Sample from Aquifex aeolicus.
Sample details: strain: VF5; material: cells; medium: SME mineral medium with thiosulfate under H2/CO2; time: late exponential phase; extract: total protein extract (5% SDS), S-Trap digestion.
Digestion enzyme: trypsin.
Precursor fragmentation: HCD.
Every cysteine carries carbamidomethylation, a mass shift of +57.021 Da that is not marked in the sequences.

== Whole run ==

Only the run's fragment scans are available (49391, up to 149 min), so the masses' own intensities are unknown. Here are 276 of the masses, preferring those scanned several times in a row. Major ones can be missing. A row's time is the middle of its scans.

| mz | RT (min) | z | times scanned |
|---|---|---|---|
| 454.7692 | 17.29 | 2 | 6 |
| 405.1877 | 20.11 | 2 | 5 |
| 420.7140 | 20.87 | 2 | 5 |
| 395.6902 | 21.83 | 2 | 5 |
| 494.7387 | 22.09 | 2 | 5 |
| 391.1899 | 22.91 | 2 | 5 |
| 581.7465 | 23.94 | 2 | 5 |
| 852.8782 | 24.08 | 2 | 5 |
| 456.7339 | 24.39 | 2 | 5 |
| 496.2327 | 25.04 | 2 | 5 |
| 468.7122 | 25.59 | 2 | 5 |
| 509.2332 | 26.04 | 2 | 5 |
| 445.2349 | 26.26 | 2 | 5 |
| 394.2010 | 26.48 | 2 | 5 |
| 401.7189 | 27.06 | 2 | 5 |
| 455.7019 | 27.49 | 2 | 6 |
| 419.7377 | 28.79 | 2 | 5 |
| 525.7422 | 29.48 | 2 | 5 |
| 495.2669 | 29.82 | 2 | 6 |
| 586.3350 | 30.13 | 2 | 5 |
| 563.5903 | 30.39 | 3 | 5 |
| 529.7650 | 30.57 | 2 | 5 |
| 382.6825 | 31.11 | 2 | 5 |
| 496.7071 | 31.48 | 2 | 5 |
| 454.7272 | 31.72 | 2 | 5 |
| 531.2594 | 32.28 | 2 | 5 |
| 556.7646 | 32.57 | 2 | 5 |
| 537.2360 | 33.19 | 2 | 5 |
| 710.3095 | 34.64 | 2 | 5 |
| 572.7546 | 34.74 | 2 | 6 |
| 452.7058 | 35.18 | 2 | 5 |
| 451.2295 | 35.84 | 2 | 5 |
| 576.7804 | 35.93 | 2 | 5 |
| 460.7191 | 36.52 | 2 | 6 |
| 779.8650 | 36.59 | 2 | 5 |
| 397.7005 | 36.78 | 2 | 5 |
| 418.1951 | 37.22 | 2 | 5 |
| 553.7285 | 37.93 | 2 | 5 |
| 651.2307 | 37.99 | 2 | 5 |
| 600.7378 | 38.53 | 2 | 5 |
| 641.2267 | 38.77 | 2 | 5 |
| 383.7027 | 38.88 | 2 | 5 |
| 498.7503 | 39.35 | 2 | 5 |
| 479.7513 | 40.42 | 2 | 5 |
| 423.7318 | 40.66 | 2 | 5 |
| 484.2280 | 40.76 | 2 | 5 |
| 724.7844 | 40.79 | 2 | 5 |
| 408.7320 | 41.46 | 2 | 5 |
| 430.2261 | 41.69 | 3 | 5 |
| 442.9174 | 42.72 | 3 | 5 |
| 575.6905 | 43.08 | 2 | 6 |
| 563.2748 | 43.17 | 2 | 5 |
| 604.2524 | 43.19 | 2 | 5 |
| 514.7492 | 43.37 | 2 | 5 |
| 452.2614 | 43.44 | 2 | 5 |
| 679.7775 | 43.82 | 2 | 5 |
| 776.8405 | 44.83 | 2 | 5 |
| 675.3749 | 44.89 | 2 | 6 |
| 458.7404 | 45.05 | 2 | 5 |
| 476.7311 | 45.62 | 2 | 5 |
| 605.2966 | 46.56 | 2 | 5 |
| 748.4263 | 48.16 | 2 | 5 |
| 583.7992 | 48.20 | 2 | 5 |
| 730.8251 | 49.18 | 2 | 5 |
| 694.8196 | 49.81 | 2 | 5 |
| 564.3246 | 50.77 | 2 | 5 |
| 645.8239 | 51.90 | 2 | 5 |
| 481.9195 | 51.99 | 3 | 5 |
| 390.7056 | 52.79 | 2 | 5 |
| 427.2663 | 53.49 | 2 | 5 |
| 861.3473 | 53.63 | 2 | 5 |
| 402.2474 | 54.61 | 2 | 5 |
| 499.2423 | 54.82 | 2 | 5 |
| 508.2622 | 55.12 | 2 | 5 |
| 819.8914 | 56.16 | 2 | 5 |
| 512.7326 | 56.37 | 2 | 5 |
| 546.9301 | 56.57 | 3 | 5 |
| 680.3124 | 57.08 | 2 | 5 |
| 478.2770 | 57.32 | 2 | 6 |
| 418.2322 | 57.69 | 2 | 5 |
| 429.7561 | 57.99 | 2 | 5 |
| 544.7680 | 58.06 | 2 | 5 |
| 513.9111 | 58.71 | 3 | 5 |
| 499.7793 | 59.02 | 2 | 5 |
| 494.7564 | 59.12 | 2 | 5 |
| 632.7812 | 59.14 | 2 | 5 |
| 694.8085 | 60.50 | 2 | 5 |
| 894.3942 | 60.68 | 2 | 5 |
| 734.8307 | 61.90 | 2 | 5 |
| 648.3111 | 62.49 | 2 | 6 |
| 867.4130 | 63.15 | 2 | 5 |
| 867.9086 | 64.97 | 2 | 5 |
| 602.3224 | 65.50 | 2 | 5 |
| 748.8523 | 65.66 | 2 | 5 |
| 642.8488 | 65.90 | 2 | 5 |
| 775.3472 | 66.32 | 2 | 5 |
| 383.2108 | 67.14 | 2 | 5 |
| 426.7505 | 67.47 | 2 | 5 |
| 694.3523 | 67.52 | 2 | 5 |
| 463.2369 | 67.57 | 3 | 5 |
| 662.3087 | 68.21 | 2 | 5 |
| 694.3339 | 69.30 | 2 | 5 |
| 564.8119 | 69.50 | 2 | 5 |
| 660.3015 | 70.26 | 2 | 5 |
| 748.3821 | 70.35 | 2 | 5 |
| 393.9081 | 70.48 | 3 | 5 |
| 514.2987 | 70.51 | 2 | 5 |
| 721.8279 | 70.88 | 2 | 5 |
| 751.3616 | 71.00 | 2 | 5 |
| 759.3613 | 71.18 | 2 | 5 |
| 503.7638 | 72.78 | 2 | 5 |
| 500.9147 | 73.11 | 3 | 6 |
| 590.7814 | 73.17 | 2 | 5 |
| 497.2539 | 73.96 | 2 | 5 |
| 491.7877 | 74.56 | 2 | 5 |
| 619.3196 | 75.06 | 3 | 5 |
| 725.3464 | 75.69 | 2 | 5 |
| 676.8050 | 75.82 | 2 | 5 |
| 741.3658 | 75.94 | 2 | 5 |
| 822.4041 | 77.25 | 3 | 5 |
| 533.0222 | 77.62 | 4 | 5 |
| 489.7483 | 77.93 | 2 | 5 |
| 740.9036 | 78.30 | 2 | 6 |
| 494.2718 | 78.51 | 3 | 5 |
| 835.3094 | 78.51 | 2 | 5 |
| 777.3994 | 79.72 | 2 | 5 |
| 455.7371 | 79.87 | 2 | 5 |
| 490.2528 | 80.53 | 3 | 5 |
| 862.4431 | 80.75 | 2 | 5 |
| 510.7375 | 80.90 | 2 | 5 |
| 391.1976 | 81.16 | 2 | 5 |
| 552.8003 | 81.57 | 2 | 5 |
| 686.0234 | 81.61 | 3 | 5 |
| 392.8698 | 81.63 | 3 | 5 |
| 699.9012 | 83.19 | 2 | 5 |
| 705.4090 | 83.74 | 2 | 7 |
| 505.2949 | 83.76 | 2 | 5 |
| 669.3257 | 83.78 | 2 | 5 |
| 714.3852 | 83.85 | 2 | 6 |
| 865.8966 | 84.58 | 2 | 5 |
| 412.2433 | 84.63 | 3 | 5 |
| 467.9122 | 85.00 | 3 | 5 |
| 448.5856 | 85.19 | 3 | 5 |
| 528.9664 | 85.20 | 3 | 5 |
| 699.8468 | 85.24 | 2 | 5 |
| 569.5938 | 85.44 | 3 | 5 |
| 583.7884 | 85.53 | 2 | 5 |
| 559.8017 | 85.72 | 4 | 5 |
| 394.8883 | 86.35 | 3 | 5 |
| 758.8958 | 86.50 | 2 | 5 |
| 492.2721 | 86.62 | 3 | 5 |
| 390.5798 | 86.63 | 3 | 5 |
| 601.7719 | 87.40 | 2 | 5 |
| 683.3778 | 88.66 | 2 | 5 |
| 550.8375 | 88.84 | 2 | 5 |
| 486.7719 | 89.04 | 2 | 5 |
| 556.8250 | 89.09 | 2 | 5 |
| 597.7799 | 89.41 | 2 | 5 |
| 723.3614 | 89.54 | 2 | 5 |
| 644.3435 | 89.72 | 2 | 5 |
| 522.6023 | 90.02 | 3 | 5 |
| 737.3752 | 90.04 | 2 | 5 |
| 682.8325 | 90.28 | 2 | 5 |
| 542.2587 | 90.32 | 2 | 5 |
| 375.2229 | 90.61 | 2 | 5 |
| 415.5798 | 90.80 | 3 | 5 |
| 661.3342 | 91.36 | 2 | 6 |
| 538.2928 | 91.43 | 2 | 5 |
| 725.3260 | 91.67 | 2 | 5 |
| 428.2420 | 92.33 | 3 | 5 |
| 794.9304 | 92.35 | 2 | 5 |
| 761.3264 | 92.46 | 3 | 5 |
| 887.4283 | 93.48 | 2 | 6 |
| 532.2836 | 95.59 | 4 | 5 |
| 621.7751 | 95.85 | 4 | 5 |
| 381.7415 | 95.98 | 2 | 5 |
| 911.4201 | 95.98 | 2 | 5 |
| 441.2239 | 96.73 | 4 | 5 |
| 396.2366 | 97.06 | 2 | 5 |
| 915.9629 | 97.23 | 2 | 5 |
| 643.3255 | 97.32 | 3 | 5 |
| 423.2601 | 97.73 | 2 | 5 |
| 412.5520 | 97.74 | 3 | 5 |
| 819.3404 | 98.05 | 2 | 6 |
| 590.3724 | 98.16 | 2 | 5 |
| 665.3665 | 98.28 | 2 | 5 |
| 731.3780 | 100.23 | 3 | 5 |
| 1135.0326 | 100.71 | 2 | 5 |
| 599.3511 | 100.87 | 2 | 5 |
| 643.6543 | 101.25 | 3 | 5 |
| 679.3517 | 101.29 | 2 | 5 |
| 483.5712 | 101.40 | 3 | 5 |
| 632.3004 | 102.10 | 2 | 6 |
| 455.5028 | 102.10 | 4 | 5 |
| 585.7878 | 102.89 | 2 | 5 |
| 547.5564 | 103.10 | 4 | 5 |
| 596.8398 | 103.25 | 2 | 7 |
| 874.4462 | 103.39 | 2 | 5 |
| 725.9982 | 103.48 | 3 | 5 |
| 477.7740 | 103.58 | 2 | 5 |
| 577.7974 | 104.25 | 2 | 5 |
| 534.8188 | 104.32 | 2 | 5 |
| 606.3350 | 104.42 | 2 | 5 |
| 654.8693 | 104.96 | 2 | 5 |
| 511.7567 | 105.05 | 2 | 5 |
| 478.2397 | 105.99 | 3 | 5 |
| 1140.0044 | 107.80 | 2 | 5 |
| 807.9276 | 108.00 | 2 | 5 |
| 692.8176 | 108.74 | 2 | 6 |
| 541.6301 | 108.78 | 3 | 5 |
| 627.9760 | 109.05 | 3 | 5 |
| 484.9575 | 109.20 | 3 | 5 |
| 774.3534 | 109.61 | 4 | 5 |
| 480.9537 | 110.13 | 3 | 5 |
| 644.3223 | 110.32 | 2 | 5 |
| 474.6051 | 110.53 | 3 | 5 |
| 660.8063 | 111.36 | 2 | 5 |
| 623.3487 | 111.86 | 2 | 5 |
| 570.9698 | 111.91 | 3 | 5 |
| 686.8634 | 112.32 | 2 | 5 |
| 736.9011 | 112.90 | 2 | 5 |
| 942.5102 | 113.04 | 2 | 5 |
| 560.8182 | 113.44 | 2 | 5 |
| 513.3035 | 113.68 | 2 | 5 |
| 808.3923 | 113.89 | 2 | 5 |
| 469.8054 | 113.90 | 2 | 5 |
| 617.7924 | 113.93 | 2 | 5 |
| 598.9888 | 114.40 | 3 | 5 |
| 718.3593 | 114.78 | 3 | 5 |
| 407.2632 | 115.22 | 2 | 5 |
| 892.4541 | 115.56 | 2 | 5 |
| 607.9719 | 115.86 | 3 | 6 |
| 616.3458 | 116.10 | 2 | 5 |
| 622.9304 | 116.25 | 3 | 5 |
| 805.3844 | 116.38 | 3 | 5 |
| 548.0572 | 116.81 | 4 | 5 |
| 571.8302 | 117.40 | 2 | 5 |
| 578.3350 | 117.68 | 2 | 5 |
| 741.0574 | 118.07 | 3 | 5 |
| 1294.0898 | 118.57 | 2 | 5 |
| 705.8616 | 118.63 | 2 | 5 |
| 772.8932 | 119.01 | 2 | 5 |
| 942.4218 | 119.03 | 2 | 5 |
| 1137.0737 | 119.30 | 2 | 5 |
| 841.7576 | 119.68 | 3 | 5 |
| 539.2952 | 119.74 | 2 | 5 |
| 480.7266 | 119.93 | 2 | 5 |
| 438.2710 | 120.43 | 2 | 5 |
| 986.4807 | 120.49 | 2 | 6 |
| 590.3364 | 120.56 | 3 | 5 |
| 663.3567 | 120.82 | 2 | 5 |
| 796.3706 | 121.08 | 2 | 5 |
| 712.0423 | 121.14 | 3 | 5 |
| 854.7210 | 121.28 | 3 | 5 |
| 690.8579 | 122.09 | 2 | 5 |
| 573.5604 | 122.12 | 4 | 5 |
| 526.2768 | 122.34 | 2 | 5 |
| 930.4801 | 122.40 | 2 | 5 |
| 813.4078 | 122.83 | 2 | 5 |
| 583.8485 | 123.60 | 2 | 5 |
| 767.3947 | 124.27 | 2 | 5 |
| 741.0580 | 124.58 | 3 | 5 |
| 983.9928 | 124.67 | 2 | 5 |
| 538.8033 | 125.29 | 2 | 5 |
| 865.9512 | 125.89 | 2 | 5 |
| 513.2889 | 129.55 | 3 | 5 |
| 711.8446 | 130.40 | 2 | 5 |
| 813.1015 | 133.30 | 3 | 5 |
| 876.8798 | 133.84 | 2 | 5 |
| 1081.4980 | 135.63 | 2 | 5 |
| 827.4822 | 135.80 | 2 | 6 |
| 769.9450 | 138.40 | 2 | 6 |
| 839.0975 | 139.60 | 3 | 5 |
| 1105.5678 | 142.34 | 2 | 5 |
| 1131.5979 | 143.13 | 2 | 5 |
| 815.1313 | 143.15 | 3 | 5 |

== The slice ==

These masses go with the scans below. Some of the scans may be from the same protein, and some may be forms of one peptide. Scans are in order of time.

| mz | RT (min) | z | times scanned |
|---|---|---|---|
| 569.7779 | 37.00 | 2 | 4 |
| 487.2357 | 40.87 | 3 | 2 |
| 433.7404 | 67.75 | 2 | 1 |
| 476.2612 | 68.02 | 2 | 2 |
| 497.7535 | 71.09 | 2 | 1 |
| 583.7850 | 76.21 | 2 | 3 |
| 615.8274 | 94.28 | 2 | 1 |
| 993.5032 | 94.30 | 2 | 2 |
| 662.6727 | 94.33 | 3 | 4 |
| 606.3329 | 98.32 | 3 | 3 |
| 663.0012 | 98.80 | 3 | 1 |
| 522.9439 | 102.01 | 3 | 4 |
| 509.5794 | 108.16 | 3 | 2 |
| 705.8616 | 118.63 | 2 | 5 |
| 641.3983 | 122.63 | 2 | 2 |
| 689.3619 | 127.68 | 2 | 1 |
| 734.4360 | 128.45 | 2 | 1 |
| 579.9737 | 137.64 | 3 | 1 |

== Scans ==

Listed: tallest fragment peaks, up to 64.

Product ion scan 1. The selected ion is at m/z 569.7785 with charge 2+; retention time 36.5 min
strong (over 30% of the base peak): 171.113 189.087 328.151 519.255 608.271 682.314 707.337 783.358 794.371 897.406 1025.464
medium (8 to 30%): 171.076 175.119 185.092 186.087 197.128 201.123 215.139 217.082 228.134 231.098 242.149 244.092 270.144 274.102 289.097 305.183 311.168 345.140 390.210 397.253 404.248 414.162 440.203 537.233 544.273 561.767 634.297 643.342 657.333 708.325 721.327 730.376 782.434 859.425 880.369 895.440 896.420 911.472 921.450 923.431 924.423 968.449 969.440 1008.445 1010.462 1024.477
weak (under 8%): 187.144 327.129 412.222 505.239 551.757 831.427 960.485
Peak identities:
175.119 y1
390.210 y3
519.255 y4
682.314 y5
783.358 y6
897.406 y7
968.449 y8
1025.464 y9
171.113 b2
242.149 b3
880.369 y7-NH3
440.203 y7-H2O++
1008.445 y9-NH3
327.129 int. ESQ-H2O
345.140 int. ESQ
Peptide call: IGANTYESQR
Posterior probability: 0.99
Source protein: D-3-phosphoglycerate dehydrogenase (serA, O67741)

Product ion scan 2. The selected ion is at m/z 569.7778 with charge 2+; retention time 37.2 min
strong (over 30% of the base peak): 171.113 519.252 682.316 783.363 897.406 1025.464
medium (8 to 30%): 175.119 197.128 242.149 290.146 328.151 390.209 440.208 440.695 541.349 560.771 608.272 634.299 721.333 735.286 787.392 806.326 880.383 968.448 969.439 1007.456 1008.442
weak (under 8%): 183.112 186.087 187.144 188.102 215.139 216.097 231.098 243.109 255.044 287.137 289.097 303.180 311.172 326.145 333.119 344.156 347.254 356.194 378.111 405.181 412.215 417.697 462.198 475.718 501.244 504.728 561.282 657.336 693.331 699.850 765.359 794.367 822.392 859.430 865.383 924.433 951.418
The same precursor as scan 1. Shared peaks include scan 1's y1, y3, y4, y5, y6, y7, y8 and y9.
Peak identities:
175.119 y1
303.180 y2
390.209 y3
519.252 y4
682.316 y5
783.363 y6
897.406 y7
968.448 y8
1025.464 y9
171.113 b2
242.149 b3
356.194 b4
501.244 y4-H2O
765.359 y6-H2O
880.383 y7-NH3
440.695 y7-NH3++
951.418 y8-NH3
475.718 y8-H2O++
1007.456 y9-H2O
1008.442 y9-NH3
504.728 y9-NH3++
560.771 precursor-H2O++
186.087 int. AN
188.102 int. NT-CO
216.097 int. NT
243.109 int. GAN
287.137 int. ANT
344.156 int. GANT
Peptide call: IGANTYESQR
Posterior probability: 0.99
Source protein: D-3-phosphoglycerate dehydrogenase (serA, O67741)

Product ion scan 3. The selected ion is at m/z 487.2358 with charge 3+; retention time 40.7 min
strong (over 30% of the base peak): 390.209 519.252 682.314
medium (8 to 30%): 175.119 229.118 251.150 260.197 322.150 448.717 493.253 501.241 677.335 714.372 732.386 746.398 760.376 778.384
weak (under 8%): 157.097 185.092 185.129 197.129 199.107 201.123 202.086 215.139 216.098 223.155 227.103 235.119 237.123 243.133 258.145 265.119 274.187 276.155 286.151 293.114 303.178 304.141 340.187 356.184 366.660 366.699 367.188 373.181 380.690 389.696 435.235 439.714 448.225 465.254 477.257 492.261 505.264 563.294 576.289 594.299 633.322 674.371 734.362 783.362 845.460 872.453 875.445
Relative to scan 1, this peptide measures about 321.14 Da heavier. Recurring here: scan 1's y1, y3, y4, y5 and y6. Shifted by that mass: scan 1's b2 to 492.261 (b5 here), b3 to 563.294 (b6 here).
Peak identities:
175.119 y1
303.178 y2
390.209 y3
519.252 y4
682.314 y5
783.362 y6
185.092 b2
322.150 b3
435.235 b4
492.261 b5
563.294 b6
677.335 b7
778.384 b8
389.696 b8++
286.151 y2-NH3
373.181 y3-NH3
501.241 y4-H2O
304.141 b3-H2O
760.376 b8-H2O
380.690 b8-H2O++
157.097 a2
216.098 int. NT
223.155 int. HI-CO
235.119 int. PH
237.123 int. TY-CO
251.150 int. HI
265.119 int. TY
293.114 int. YE
Peptide call: SPHIGANTYESQR
Posterior probability: 0.99
Source protein: D-3-phosphoglycerate dehydrogenase (serA, O67741)

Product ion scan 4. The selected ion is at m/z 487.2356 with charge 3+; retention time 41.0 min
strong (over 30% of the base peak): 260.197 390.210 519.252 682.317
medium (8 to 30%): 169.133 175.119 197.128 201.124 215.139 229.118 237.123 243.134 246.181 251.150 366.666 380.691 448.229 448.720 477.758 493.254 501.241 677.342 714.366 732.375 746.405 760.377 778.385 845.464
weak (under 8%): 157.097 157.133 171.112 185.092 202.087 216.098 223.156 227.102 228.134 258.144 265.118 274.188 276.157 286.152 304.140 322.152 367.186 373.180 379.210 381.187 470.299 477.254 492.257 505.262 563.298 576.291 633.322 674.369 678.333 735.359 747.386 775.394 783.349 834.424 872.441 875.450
The same precursor as scan 3 and at about the same time. Shared peaks include that scan's b5, b6, b7, b8, y1, y3, y4 and y5.
Peak identities:
175.119 y1
390.210 y3
519.252 y4
682.317 y5
185.092 b2
322.152 b3
492.257 b5
563.298 b6
677.342 b7
778.385 b8
286.152 y2-NH3
373.180 y3-NH3
501.241 y4-H2O
304.140 b3-H2O
760.377 b8-H2O
380.691 b8-H2O++
381.187 b8-NH3++
157.097 a2
171.112 int. IG
216.098 int. NT
223.156 int. HI-CO
237.123 int. TY-CO
251.150 int. HI
265.118 int. TY
379.210 int. HIGA
Peptide call: SPHIGANTYESQR
Posterior probability: 0.99
Source protein: D-3-phosphoglycerate dehydrogenase (serA, O67741)

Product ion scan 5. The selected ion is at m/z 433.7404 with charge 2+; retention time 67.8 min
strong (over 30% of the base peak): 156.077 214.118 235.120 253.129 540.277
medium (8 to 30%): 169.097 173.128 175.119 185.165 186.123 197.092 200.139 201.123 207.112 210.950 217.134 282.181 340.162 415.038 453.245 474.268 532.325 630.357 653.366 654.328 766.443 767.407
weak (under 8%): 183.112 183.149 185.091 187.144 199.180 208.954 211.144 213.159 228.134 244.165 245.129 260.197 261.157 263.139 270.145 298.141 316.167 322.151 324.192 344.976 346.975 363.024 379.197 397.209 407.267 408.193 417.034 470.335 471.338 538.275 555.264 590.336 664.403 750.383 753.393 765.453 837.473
Peak identities:
156.077 y1
253.129 y2
340.162 y3
453.245 y4
540.277 y5
653.366 y6
767.407 y7
214.118 b2
235.120 y2-H2O
322.151 y3-H2O
750.383 y7-NH3
197.092 b2-NH3
397.209 b4-NH3
186.123 a2
173.128 int. IS-CO
183.112 int. IS-H2O
185.091 int. SP
200.139 int. NI-CO
201.123 int. IS
228.134 int. NI
Peptide call: VNISLSPH
Posterior probability: 0.99
Source protein: D-3-phosphoglycerate dehydrogenase (serA, O67741)

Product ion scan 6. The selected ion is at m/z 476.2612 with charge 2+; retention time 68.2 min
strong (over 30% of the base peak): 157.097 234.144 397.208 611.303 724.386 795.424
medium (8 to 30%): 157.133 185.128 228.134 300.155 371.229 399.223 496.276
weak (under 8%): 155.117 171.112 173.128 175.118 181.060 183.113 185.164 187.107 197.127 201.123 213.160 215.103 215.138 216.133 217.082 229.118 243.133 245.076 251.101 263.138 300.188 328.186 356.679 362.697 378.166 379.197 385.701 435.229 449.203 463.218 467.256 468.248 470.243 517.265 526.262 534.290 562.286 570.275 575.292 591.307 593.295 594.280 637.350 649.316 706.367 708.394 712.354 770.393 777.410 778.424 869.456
Peak identities:
234.144 y2
397.208 y3
496.276 y4
611.303 y5
724.386 y6
362.697 y6++
795.424 y7
157.097 b2
228.134 b3
216.133 y2-H2O
379.197 y3-H2O
593.295 y5-H2O
594.280 y5-NH3
777.410 y7-H2O
467.256 precursor-H2O++
157.133 int. AL-CO
171.112 int. VA
185.128 int. AL
187.107 int. DV-CO
201.123 int. LD-CO
215.103 int. DV
229.118 int. LD
251.101 int. YS
263.138 int. VY
300.155 int. ALD
328.186 int. LDV
378.166 int. DVY
399.223 int. VALD
Peptide call: GVALDVYSK
Posterior probability: 0.99
Source protein: D-3-phosphoglycerate dehydrogenase (serA, O67741)

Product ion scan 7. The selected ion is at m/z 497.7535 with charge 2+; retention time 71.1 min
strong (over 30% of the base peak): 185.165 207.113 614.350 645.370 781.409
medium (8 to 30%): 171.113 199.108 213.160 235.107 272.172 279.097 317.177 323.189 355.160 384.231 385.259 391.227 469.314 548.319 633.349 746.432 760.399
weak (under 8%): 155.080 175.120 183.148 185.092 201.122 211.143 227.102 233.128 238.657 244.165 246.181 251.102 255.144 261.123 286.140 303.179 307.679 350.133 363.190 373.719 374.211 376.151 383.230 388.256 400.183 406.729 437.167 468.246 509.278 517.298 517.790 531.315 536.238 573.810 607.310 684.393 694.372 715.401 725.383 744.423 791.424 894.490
Peak identities:
175.120 y1
272.172 y2
385.259 y3
548.319 y4
645.370 y5
323.189 y5++
760.399 y6
235.107 b2
350.133 b3
255.144 y2-NH3
207.113 a2
376.151 int. YDP
Peptide call: AYDPYIPR
Posterior probability: 0.99
Source protein: D-3-phosphoglycerate dehydrogenase (serA, O67741)

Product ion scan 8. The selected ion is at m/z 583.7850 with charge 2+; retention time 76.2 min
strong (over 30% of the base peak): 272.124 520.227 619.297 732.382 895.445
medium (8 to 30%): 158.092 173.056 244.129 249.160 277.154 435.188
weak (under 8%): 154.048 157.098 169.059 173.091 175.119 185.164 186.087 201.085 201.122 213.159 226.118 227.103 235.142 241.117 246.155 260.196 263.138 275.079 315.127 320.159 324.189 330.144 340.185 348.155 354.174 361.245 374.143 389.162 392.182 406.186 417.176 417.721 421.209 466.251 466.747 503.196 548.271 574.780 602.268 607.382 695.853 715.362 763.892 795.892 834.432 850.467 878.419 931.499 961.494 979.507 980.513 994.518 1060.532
Peak identities:
175.119 y1
246.155 y2
406.186 y3
520.227 y4
619.297 y5
732.382 y6
895.445 y7
994.518 y8
173.056 b2
272.124 b3
435.188 b4
548.271 b5
158.092 y1-NH3
389.162 y3-NH3
602.268 y5-NH3
715.362 y6-NH3
878.419 y7-NH3
417.176 b4-H2O
244.129 a3
574.780 precursor-H2O++
157.098 int. GV
185.164 int. IV-CO
213.159 int. IV
235.142 int. VY-CO
249.160 int. YI-CO
263.138 int. VY
275.079 int. NC
277.154 int. YI
320.159 int. GVY
Peptide call: DGVYIVNCAR
Posterior probability: 0.99
Source protein: D-3-phosphoglycerate dehydrogenase (serA, O67741)

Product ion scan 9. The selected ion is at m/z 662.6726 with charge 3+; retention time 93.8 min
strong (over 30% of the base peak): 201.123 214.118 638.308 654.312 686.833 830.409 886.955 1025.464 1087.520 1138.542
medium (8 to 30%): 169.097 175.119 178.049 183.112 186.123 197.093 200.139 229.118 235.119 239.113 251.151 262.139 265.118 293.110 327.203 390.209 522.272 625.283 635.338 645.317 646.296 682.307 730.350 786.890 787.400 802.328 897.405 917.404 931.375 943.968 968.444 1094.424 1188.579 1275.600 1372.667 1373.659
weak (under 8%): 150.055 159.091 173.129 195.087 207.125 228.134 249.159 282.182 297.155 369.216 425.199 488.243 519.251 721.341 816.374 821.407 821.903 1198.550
Compared with scan 3, the neutral mass is about 526.31 Da heavier. Shared peaks include that scan's y1, y3, y4 and y5.
Peak identities:
175.119 y1
390.209 y3
519.251 y4
682.307 y5
897.405 y7
968.444 y8
1025.464 y9
1138.542 y10
1275.600 y11
638.308 y11++
1372.667 y12
686.833 y12++
730.350 y13++
786.890 y14++
830.409 y15++
886.955 y16++
943.968 y17++
214.118 b2
327.203 b3
721.341 y13-H2O++
821.407 y15-H2O++
821.903 y15-NH3++
197.093 b2-NH3
186.123 a2
173.129 int. IS-CO
183.112 int. IS-H2O
200.139 int. NI-CO
201.123 int. IS
207.125 int. PH-CO
228.134 int. NI
235.119 int. PH
251.151 int. HI
265.118 int. TY
1373.659 y12 M+1
Peptide call: VNISLSPHIGANTYESQR
Posterior probability: 0.99
Source protein: D-3-phosphoglycerate dehydrogenase (serA, O67741)

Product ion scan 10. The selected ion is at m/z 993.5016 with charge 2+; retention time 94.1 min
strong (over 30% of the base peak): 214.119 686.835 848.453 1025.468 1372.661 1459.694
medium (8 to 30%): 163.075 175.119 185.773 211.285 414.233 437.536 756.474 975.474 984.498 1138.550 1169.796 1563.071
Same neutral mass as scan 9, at another charge and at about the same time. The peaks in common include that scan's b2, y1, y9, y10, y12 and y12++.
Peak identities:
175.119 y1
1025.468 y9
1138.550 y10
1372.661 y12
686.835 y12++
1459.694 y13
214.119 b2
414.233 b4
984.498 precursor-H2O++
Peptide call: VNISLSPHIGANTYESQR
Posterior probability: 0.90
Source protein: D-3-phosphoglycerate dehydrogenase (serA, O67741)

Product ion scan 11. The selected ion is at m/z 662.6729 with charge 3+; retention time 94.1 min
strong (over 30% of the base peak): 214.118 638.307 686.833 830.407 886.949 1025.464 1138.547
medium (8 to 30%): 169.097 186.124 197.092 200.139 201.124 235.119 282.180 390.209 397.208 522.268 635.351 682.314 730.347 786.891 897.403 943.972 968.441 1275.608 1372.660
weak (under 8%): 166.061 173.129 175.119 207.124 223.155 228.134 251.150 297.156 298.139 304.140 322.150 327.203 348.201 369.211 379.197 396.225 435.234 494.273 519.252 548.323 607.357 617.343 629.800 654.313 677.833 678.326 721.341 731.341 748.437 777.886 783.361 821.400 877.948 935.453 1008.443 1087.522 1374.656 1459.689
The same precursor as scan 9 and at about the same time. Recurring here: that scan's y11++, y12, y12++, y13++, y14++, y15++, y16++ and y17++.
Peak identities:
175.119 y1
390.209 y3
519.252 y4
682.314 y5
783.361 y6
897.403 y7
968.441 y8
1025.464 y9
1138.547 y10
1275.608 y11
638.307 y11++
1372.660 y12
686.833 y12++
1459.689 y13
730.347 y13++
786.891 y14++
830.407 y15++
886.949 y16++
943.972 y17++
214.118 b2
327.203 b3
1008.443 y9-NH3
677.833 y12-H2O++
678.326 y12-NH3++
721.341 y13-H2O++
777.886 y14-H2O++
821.400 y15-H2O++
877.948 y16-H2O++
935.453 y17-NH3++
197.092 b2-NH3
396.225 b4-H2O
397.208 b4-NH3
186.124 a2
173.129 int. IS-CO
200.139 int. NI-CO
201.124 int. IS
207.124 int. PH-CO
223.155 int. HI-CO
228.134 int. NI
235.119 int. PH
251.150 int. HI
304.140 int. SPH-H2O
322.150 int. SPH
348.201 int. PHI
435.234 int. LSPH
Peptide call: VNISLSPHIGANTYESQR
Posterior probability: 0.99
Source protein: D-3-phosphoglycerate dehydrogenase (serA, O67741)

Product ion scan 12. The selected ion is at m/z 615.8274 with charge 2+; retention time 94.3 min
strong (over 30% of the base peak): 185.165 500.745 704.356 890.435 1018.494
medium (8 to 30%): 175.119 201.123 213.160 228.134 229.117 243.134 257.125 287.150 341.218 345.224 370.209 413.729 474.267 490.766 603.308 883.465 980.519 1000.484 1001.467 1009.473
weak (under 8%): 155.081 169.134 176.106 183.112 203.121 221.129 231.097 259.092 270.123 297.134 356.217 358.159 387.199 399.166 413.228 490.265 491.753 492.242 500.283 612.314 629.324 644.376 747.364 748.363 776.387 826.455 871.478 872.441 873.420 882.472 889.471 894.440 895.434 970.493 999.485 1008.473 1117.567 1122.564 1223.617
Peak identities:
175.119 y1
345.224 y3
474.267 y4
603.308 y5
704.356 y6
890.435 y7
1018.494 y8
1117.567 y9
213.160 b2
341.218 b3
1000.484 y8-H2O
1001.467 y8-NH3
500.745 y8-H2O++
185.165 a2
228.134 int. VQ
231.097 int. TE
259.092 int. EE
Peptide call: LVQWTEEGIR
Posterior probability: 0.99
Source protein: D-3-phosphoglycerate dehydrogenase (serA, O67741)

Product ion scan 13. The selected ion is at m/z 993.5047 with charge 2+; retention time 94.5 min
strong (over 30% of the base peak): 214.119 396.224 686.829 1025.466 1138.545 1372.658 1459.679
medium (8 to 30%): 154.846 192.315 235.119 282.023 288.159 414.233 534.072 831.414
Same neutral mass as scan 9, in a different charge state. Recurring here: that scan's b2, y9, y10, y12 and y12++.
Peak identities:
1025.466 y9
1138.545 y10
1372.658 y12
686.829 y12++
1459.679 y13
214.119 b2
414.233 b4
396.224 b4-H2O
235.119 int. PH
Peptide call: VNISLSPHIGANTYESQR
Posterior probability: 0.90
Source protein: D-3-phosphoglycerate dehydrogenase (serA, O67741)

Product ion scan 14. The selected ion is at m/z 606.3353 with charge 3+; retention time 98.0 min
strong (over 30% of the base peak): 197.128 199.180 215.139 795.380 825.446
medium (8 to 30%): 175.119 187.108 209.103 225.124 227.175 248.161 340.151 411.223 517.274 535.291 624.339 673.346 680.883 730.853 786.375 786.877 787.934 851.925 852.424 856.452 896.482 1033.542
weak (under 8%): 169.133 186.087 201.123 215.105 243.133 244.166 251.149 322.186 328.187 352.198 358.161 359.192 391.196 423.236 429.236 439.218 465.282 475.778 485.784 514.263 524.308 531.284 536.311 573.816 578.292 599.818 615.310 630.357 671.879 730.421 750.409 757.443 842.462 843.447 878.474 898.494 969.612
Peak identities:
248.161 y2
514.263 y4
615.310 y5
825.446 y7
896.482 y8
1033.542 y9
517.274 y9++
573.816 y10++
624.339 y11++
680.883 y12++
730.421 y13++
787.934 y14++
243.133 b2
358.161 b3
359.192 y3-H2O
878.474 y8-H2O
671.879 y12-H2O++
225.124 b2-H2O
340.151 b3-H2O
439.218 b4-H2O
215.139 a2
322.186 int. IHA
328.187 int. IDV
352.198 int. TIH
423.236 int. TIHA
429.236 int. DVLT
465.282 int. LTIH
578.292 int. PLTHE
Peptide call: EIDVLTIHAPLTHETK
Posterior probability: 0.90
Source protein: D-3-phosphoglycerate dehydrogenase (serA, O67741)

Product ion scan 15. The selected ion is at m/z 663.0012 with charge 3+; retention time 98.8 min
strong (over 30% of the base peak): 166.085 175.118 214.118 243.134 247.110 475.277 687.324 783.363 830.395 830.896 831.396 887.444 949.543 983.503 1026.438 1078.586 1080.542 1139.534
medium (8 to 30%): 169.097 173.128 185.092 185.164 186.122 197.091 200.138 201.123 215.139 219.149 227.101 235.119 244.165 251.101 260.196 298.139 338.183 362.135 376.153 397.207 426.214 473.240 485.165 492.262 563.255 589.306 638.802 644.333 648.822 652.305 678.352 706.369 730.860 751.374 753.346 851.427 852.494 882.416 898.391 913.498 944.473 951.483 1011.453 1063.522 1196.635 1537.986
Against scan 11, this peptide measures about 0.98 Da heavier. The peaks in common include that scan's b2, y1 and y6. Shifted by that mass, divided by the ion's charge: scan 11's y7 to 898.391, y9 to 1026.438, y10 to 1139.534, y11++ to 638.802, y12++ to 687.324.
Peak identities:
175.118 y1
783.363 y6
898.391 y7
1026.438 y9
1139.534 y10
638.802 y11++
687.324 y12++
830.896 y15++
887.444 y16++
944.473 y17++
214.118 b2
197.091 b2-NH3
397.207 b4-NH3
644.333 b13-H2O++
186.122 a2
831.396 y15++ M+1
Peptide call: VNISLSPHIGAN[+0.9840]TYESQR
Posterior probability: 0.98
Source protein: D-3-phosphoglycerate dehydrogenase (serA, O67741)

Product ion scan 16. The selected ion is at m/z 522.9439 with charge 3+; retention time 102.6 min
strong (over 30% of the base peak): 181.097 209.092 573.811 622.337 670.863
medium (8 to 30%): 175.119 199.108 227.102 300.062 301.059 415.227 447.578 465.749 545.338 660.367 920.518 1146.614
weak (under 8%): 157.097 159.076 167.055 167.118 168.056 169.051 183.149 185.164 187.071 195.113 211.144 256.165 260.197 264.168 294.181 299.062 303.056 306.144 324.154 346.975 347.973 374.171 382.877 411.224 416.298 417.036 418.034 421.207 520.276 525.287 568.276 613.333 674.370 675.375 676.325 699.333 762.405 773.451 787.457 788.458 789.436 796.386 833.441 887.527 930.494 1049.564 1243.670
Peak identities:
175.119 y1
416.298 y3
545.338 y4
660.367 y5
773.451 y6
920.518 y7
1049.564 y8
525.287 y8++
1146.614 y9
573.811 y9++
1243.670 y10
622.337 y10++
415.227 y10+++
670.863 y11++
447.578 y11+++
227.102 b2
324.154 b3
421.207 b4
264.168 y4-H2O++
613.333 y10-H2O++
209.092 b2-H2O
306.144 b3-H2O
199.108 a2
167.118 int. PP-CO
195.113 int. PP
374.171 int. PEF
568.276 int. PPPEF
699.333 int. PPEFID
Peptide call: EPPPPEFIDELKR
Posterior probability: 0.99
Source protein: D-3-phosphoglycerate dehydrogenase (serA, O67741)

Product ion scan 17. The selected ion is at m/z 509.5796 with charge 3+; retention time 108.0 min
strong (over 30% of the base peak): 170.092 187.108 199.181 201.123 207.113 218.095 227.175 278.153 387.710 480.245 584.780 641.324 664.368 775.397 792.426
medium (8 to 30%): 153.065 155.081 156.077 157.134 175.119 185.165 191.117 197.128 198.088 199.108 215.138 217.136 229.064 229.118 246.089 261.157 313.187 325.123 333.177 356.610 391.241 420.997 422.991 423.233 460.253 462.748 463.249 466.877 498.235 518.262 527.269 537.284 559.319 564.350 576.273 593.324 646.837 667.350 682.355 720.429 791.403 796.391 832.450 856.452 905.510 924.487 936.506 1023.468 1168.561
Peak identities:
278.153 y2
391.241 y3
667.350 y5
796.391 y6
924.487 y7
462.748 y7++
527.269 y8++
1168.561 y9
584.780 y9++
641.324 y10++
246.089 b2
518.262 y8-H2O++
576.273 y9-NH3++
229.064 b2-NH3
218.095 a2
Peptide call: NMIDEKEFEIMK
Posterior probability: 0.99
Source protein: D-3-phosphoglycerate dehydrogenase (serA, O67741)
Looks chimeric with: LLQAIFGEK, 2+, precursor 509.80. Ions: b2 227.175, y3 333.177, y4 480.245, y6 664.368, y7 792.426, y8 905.510

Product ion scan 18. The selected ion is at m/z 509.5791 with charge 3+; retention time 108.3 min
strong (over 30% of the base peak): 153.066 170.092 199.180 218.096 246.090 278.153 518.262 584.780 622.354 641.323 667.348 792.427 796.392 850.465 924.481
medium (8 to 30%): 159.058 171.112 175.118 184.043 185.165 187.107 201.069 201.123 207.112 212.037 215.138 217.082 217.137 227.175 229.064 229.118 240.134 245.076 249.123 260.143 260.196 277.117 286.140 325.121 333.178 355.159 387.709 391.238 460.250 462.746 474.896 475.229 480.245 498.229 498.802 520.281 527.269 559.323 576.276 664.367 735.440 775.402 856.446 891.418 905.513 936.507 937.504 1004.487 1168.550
Same precursor as scan 17 and at about the same time. The peaks in common include that scan's y5, y6, y7, y7++, y8++, y9, y9++ and y10++.
Peak identities:
278.153 y2
391.238 y3
520.281 y4
667.348 y5
796.392 y6
924.481 y7
462.746 y7++
527.269 y8++
1168.550 y9
584.780 y9++
641.323 y10++
246.090 b2
260.143 y2-H2O
518.262 y8-H2O++
576.276 y9-NH3++
229.064 b2-NH3
218.096 a2
Peptide call: NMIDEKEFEIMK
Posterior probability: 0.99
Source protein: D-3-phosphoglycerate dehydrogenase (serA, O67741)
Looks chimeric with: LLQAIFGEK, 2+, precursor 509.80. Ions: b2 227.175, y3 333.178, y4 480.245, y6 664.367, y7 792.427, y8 905.513

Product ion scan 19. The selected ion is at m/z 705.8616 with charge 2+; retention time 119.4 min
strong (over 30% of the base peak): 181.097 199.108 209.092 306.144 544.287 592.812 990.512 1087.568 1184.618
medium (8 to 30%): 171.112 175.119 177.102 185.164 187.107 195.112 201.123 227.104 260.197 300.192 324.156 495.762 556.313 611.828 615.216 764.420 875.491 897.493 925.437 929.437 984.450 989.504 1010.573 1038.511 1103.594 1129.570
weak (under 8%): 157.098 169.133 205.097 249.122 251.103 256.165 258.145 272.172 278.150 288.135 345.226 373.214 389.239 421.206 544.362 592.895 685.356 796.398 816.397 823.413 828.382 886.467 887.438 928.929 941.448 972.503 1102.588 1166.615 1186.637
Relative to scan 16, the neutral mass is about 156.10 Da lighter. The peaks in common include that scan's b2, b3 and b4. Shifted by that mass, divided by the ion's charge: that scan's y3 to 260.197 (y2 here), y4 to 389.239 (y3 here), y7 to 764.420 (y6 here), y9 to 990.512 (y8 here), y9++ to 495.762 (y8++ here).
Peak identities:
260.197 y2
389.239 y3
764.420 y6
990.512 y8
495.762 y8++
1087.568 y9
544.287 y9++
1184.618 y10
592.812 y10++
227.104 b2
324.156 b3
421.206 b4
972.503 y8-H2O
1166.615 y10-H2O
209.092 b2-H2O
306.144 b3-H2O
199.108 a2
195.112 int. PP
Peptide call: EPPPPEFIDELK
Posterior probability: 0.99
Source protein: D-3-phosphoglycerate dehydrogenase (serA, O67741)

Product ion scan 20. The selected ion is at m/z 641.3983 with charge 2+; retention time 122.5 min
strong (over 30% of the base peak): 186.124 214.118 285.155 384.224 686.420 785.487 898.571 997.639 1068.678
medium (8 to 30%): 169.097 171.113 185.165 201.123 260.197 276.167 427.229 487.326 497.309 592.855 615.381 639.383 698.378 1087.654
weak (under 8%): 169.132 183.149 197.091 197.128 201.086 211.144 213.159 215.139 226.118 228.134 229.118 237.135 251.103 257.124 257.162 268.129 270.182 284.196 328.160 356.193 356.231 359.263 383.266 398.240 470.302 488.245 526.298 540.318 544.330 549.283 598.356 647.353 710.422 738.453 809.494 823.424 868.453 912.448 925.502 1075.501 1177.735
Peak identities:
260.197 y2
359.263 y3
487.326 y4
615.381 y5
686.420 y6
785.487 y7
898.571 y8
997.639 y9
1068.678 y10
214.118 b2
285.155 b3
384.224 b4
497.309 b5
470.302 y4-NH3
598.356 y5-NH3
197.091 b2-NH3
268.129 b3-NH3
186.124 a2
257.162 a3
356.231 a4
171.113 int. VA
185.165 int. VI-CO
213.159 int. VI
228.134 int. QV
257.124 int. QQ
270.182 int. VAV
284.196 int. AVI
328.160 int. AQQ
356.193 int. QQV
383.266 int. VAVI
427.229 int. VAQQ
Peptide call: NVAVIVAQQVLK
Posterior probability: 0.99
Source protein: D-3-phosphoglycerate dehydrogenase (serA, O67741)

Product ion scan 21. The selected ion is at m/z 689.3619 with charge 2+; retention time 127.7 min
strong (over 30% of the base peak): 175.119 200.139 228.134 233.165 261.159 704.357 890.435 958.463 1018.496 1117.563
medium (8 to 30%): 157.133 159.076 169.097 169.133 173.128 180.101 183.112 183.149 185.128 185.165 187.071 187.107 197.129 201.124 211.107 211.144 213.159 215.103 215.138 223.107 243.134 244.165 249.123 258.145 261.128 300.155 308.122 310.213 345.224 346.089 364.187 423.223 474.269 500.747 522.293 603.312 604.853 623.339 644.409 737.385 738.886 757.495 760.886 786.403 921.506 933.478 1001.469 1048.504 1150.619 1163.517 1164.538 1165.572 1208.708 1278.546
Compared with scan 12, the neutral mass is about 147.07 Da heavier. The peaks in common include scan 12's y1, y3, y4, y5, y6, y7, y8 and y9.
Peak identities:
175.119 y1
345.224 y3
474.269 y4
603.312 y5
704.357 y6
890.435 y7
1018.496 y8
1117.563 y9
261.159 b2
1001.469 y8-NH3
500.747 y8-H2O++
233.165 a2
159.076 int. EG-CO
185.165 int. LV-CO
187.071 int. EG
200.139 int. VQ-CO
213.159 int. LV
228.134 int. VQ
300.155 int. EGI
Peptide call: FLVQWTEEGIR
Posterior probability: 0.99
Source protein: D-3-phosphoglycerate dehydrogenase (serA, O67741)
Looks chimeric with: VDDDFYTVFEK, 2+, precursor 689.31. Ions: b2 215.103, y3 423.223, y4 522.293, y5 623.339, y6 786.403, y7 933.478, y8 1048.504, y10 1278.546

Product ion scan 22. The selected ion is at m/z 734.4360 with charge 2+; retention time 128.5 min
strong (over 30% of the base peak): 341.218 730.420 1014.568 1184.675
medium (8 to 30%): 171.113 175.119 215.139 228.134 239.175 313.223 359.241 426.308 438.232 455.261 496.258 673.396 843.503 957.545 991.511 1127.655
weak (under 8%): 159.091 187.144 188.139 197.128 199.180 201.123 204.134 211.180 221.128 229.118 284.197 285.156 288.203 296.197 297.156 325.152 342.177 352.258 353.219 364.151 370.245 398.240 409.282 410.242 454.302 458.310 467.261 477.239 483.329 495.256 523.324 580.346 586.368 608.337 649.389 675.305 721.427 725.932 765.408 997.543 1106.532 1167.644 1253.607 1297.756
Peak identities:
175.119 y1
288.203 y2
359.241 y3
458.310 y4
586.368 y5
673.396 y6
730.420 y7
843.503 y8
957.545 y9
1014.568 y10
1127.655 y11
1184.675 y12
1297.756 y13
649.389 y13++
171.113 b2
284.197 b3
341.218 b4
454.302 b5
997.543 y10-NH3
1167.644 y12-NH3
608.337 b7-NH3
721.427 b8-NH3
313.223 a4
426.308 a5
228.134 int. NI
285.156 int. LGN
342.177 int. GLGN
398.240 int. LGNI
Peptide call: GIIGLGNIGSQVAIR
Posterior probability: 0.99
Source protein: D-3-phosphoglycerate dehydrogenase (serA, O67741)

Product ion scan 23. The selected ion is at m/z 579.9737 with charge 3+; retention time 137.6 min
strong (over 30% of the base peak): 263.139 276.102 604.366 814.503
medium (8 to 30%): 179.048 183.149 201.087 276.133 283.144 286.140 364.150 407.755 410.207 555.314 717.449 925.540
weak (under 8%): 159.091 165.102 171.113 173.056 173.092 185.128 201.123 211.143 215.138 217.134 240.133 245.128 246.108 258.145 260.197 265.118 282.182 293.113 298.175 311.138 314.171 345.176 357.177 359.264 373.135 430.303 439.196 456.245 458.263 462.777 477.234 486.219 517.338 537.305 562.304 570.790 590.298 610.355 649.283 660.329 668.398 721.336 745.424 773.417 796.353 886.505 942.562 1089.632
Peak identities:
260.197 y2
359.264 y3
430.303 y4
517.338 y5
604.366 y6
717.449 y7
814.503 y8
407.755 y8++
942.562 y9
1089.632 y10
173.056 b2
286.140 b3
357.177 b4
486.219 b5
649.283 b6
796.353 b7
925.540 y9-NH3
462.777 y9-H2O++
258.145 a3
246.108 int. SSA
298.175 int. PIS
314.171 int. IAE
345.176 int. SSAV
364.150 int. AEY
439.196 int. YFQ
456.245 int. PISSA
477.234 int. IAEY
555.314 int. PISSAV
Peptide call: GDIAEYFQPISSAVLK
Posterior probability: 0.99
Source protein: D-3-phosphoglycerate dehydrogenase (serA, O67741)

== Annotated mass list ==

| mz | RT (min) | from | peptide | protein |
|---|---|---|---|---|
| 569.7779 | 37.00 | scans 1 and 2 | IGANTYESQR | serA |
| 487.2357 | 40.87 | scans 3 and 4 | SPHIGANTYESQR | serA |
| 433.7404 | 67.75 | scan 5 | VNISLSPH | serA |
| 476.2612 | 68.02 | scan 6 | GVALDVYSK | serA |
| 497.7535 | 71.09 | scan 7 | AYDPYIPR | serA |
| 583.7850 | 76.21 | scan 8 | DGVYIVNCAR | serA |
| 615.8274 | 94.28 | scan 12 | LVQWTEEGIR | serA |
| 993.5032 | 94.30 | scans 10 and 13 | VNISLSPHIGANTYESQR | serA |
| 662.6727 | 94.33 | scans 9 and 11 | VNISLSPHIGANTYESQR | serA |
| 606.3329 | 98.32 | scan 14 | EIDVLTIHAPLTHETK | serA |
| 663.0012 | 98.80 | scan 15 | VNISLSPHIGAN[+0.9840]TYESQR | serA |
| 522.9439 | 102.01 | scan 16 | EPPPPEFIDELKR | serA |
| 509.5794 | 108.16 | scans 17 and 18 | NMIDEKEFEIMK | serA |
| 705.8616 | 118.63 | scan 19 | EPPPPEFIDELK | serA |
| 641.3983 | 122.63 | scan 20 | NVAVIVAQQVLK | serA |
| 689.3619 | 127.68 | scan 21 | FLVQWTEEGIR | serA |
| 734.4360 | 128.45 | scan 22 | GIIGLGNIGSQVAIR | serA |
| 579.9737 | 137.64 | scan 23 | GDIAEYFQPISSAVLK | serA |

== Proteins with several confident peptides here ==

- Scans 1, 2, 3, 4, 5, 6, 7, 8, 9, 10, 11, 12, 13, 14, 15, 16, 17, 18, 19, 20, 21, 22 and 23: 16 peptides of D-3-phosphoglycerate dehydrogenase (serA, O67741). These scans cover residues 145-159, 169-176, 196-233, 253-274, 279-308, 345-355 and 363-378 of its 533 residues.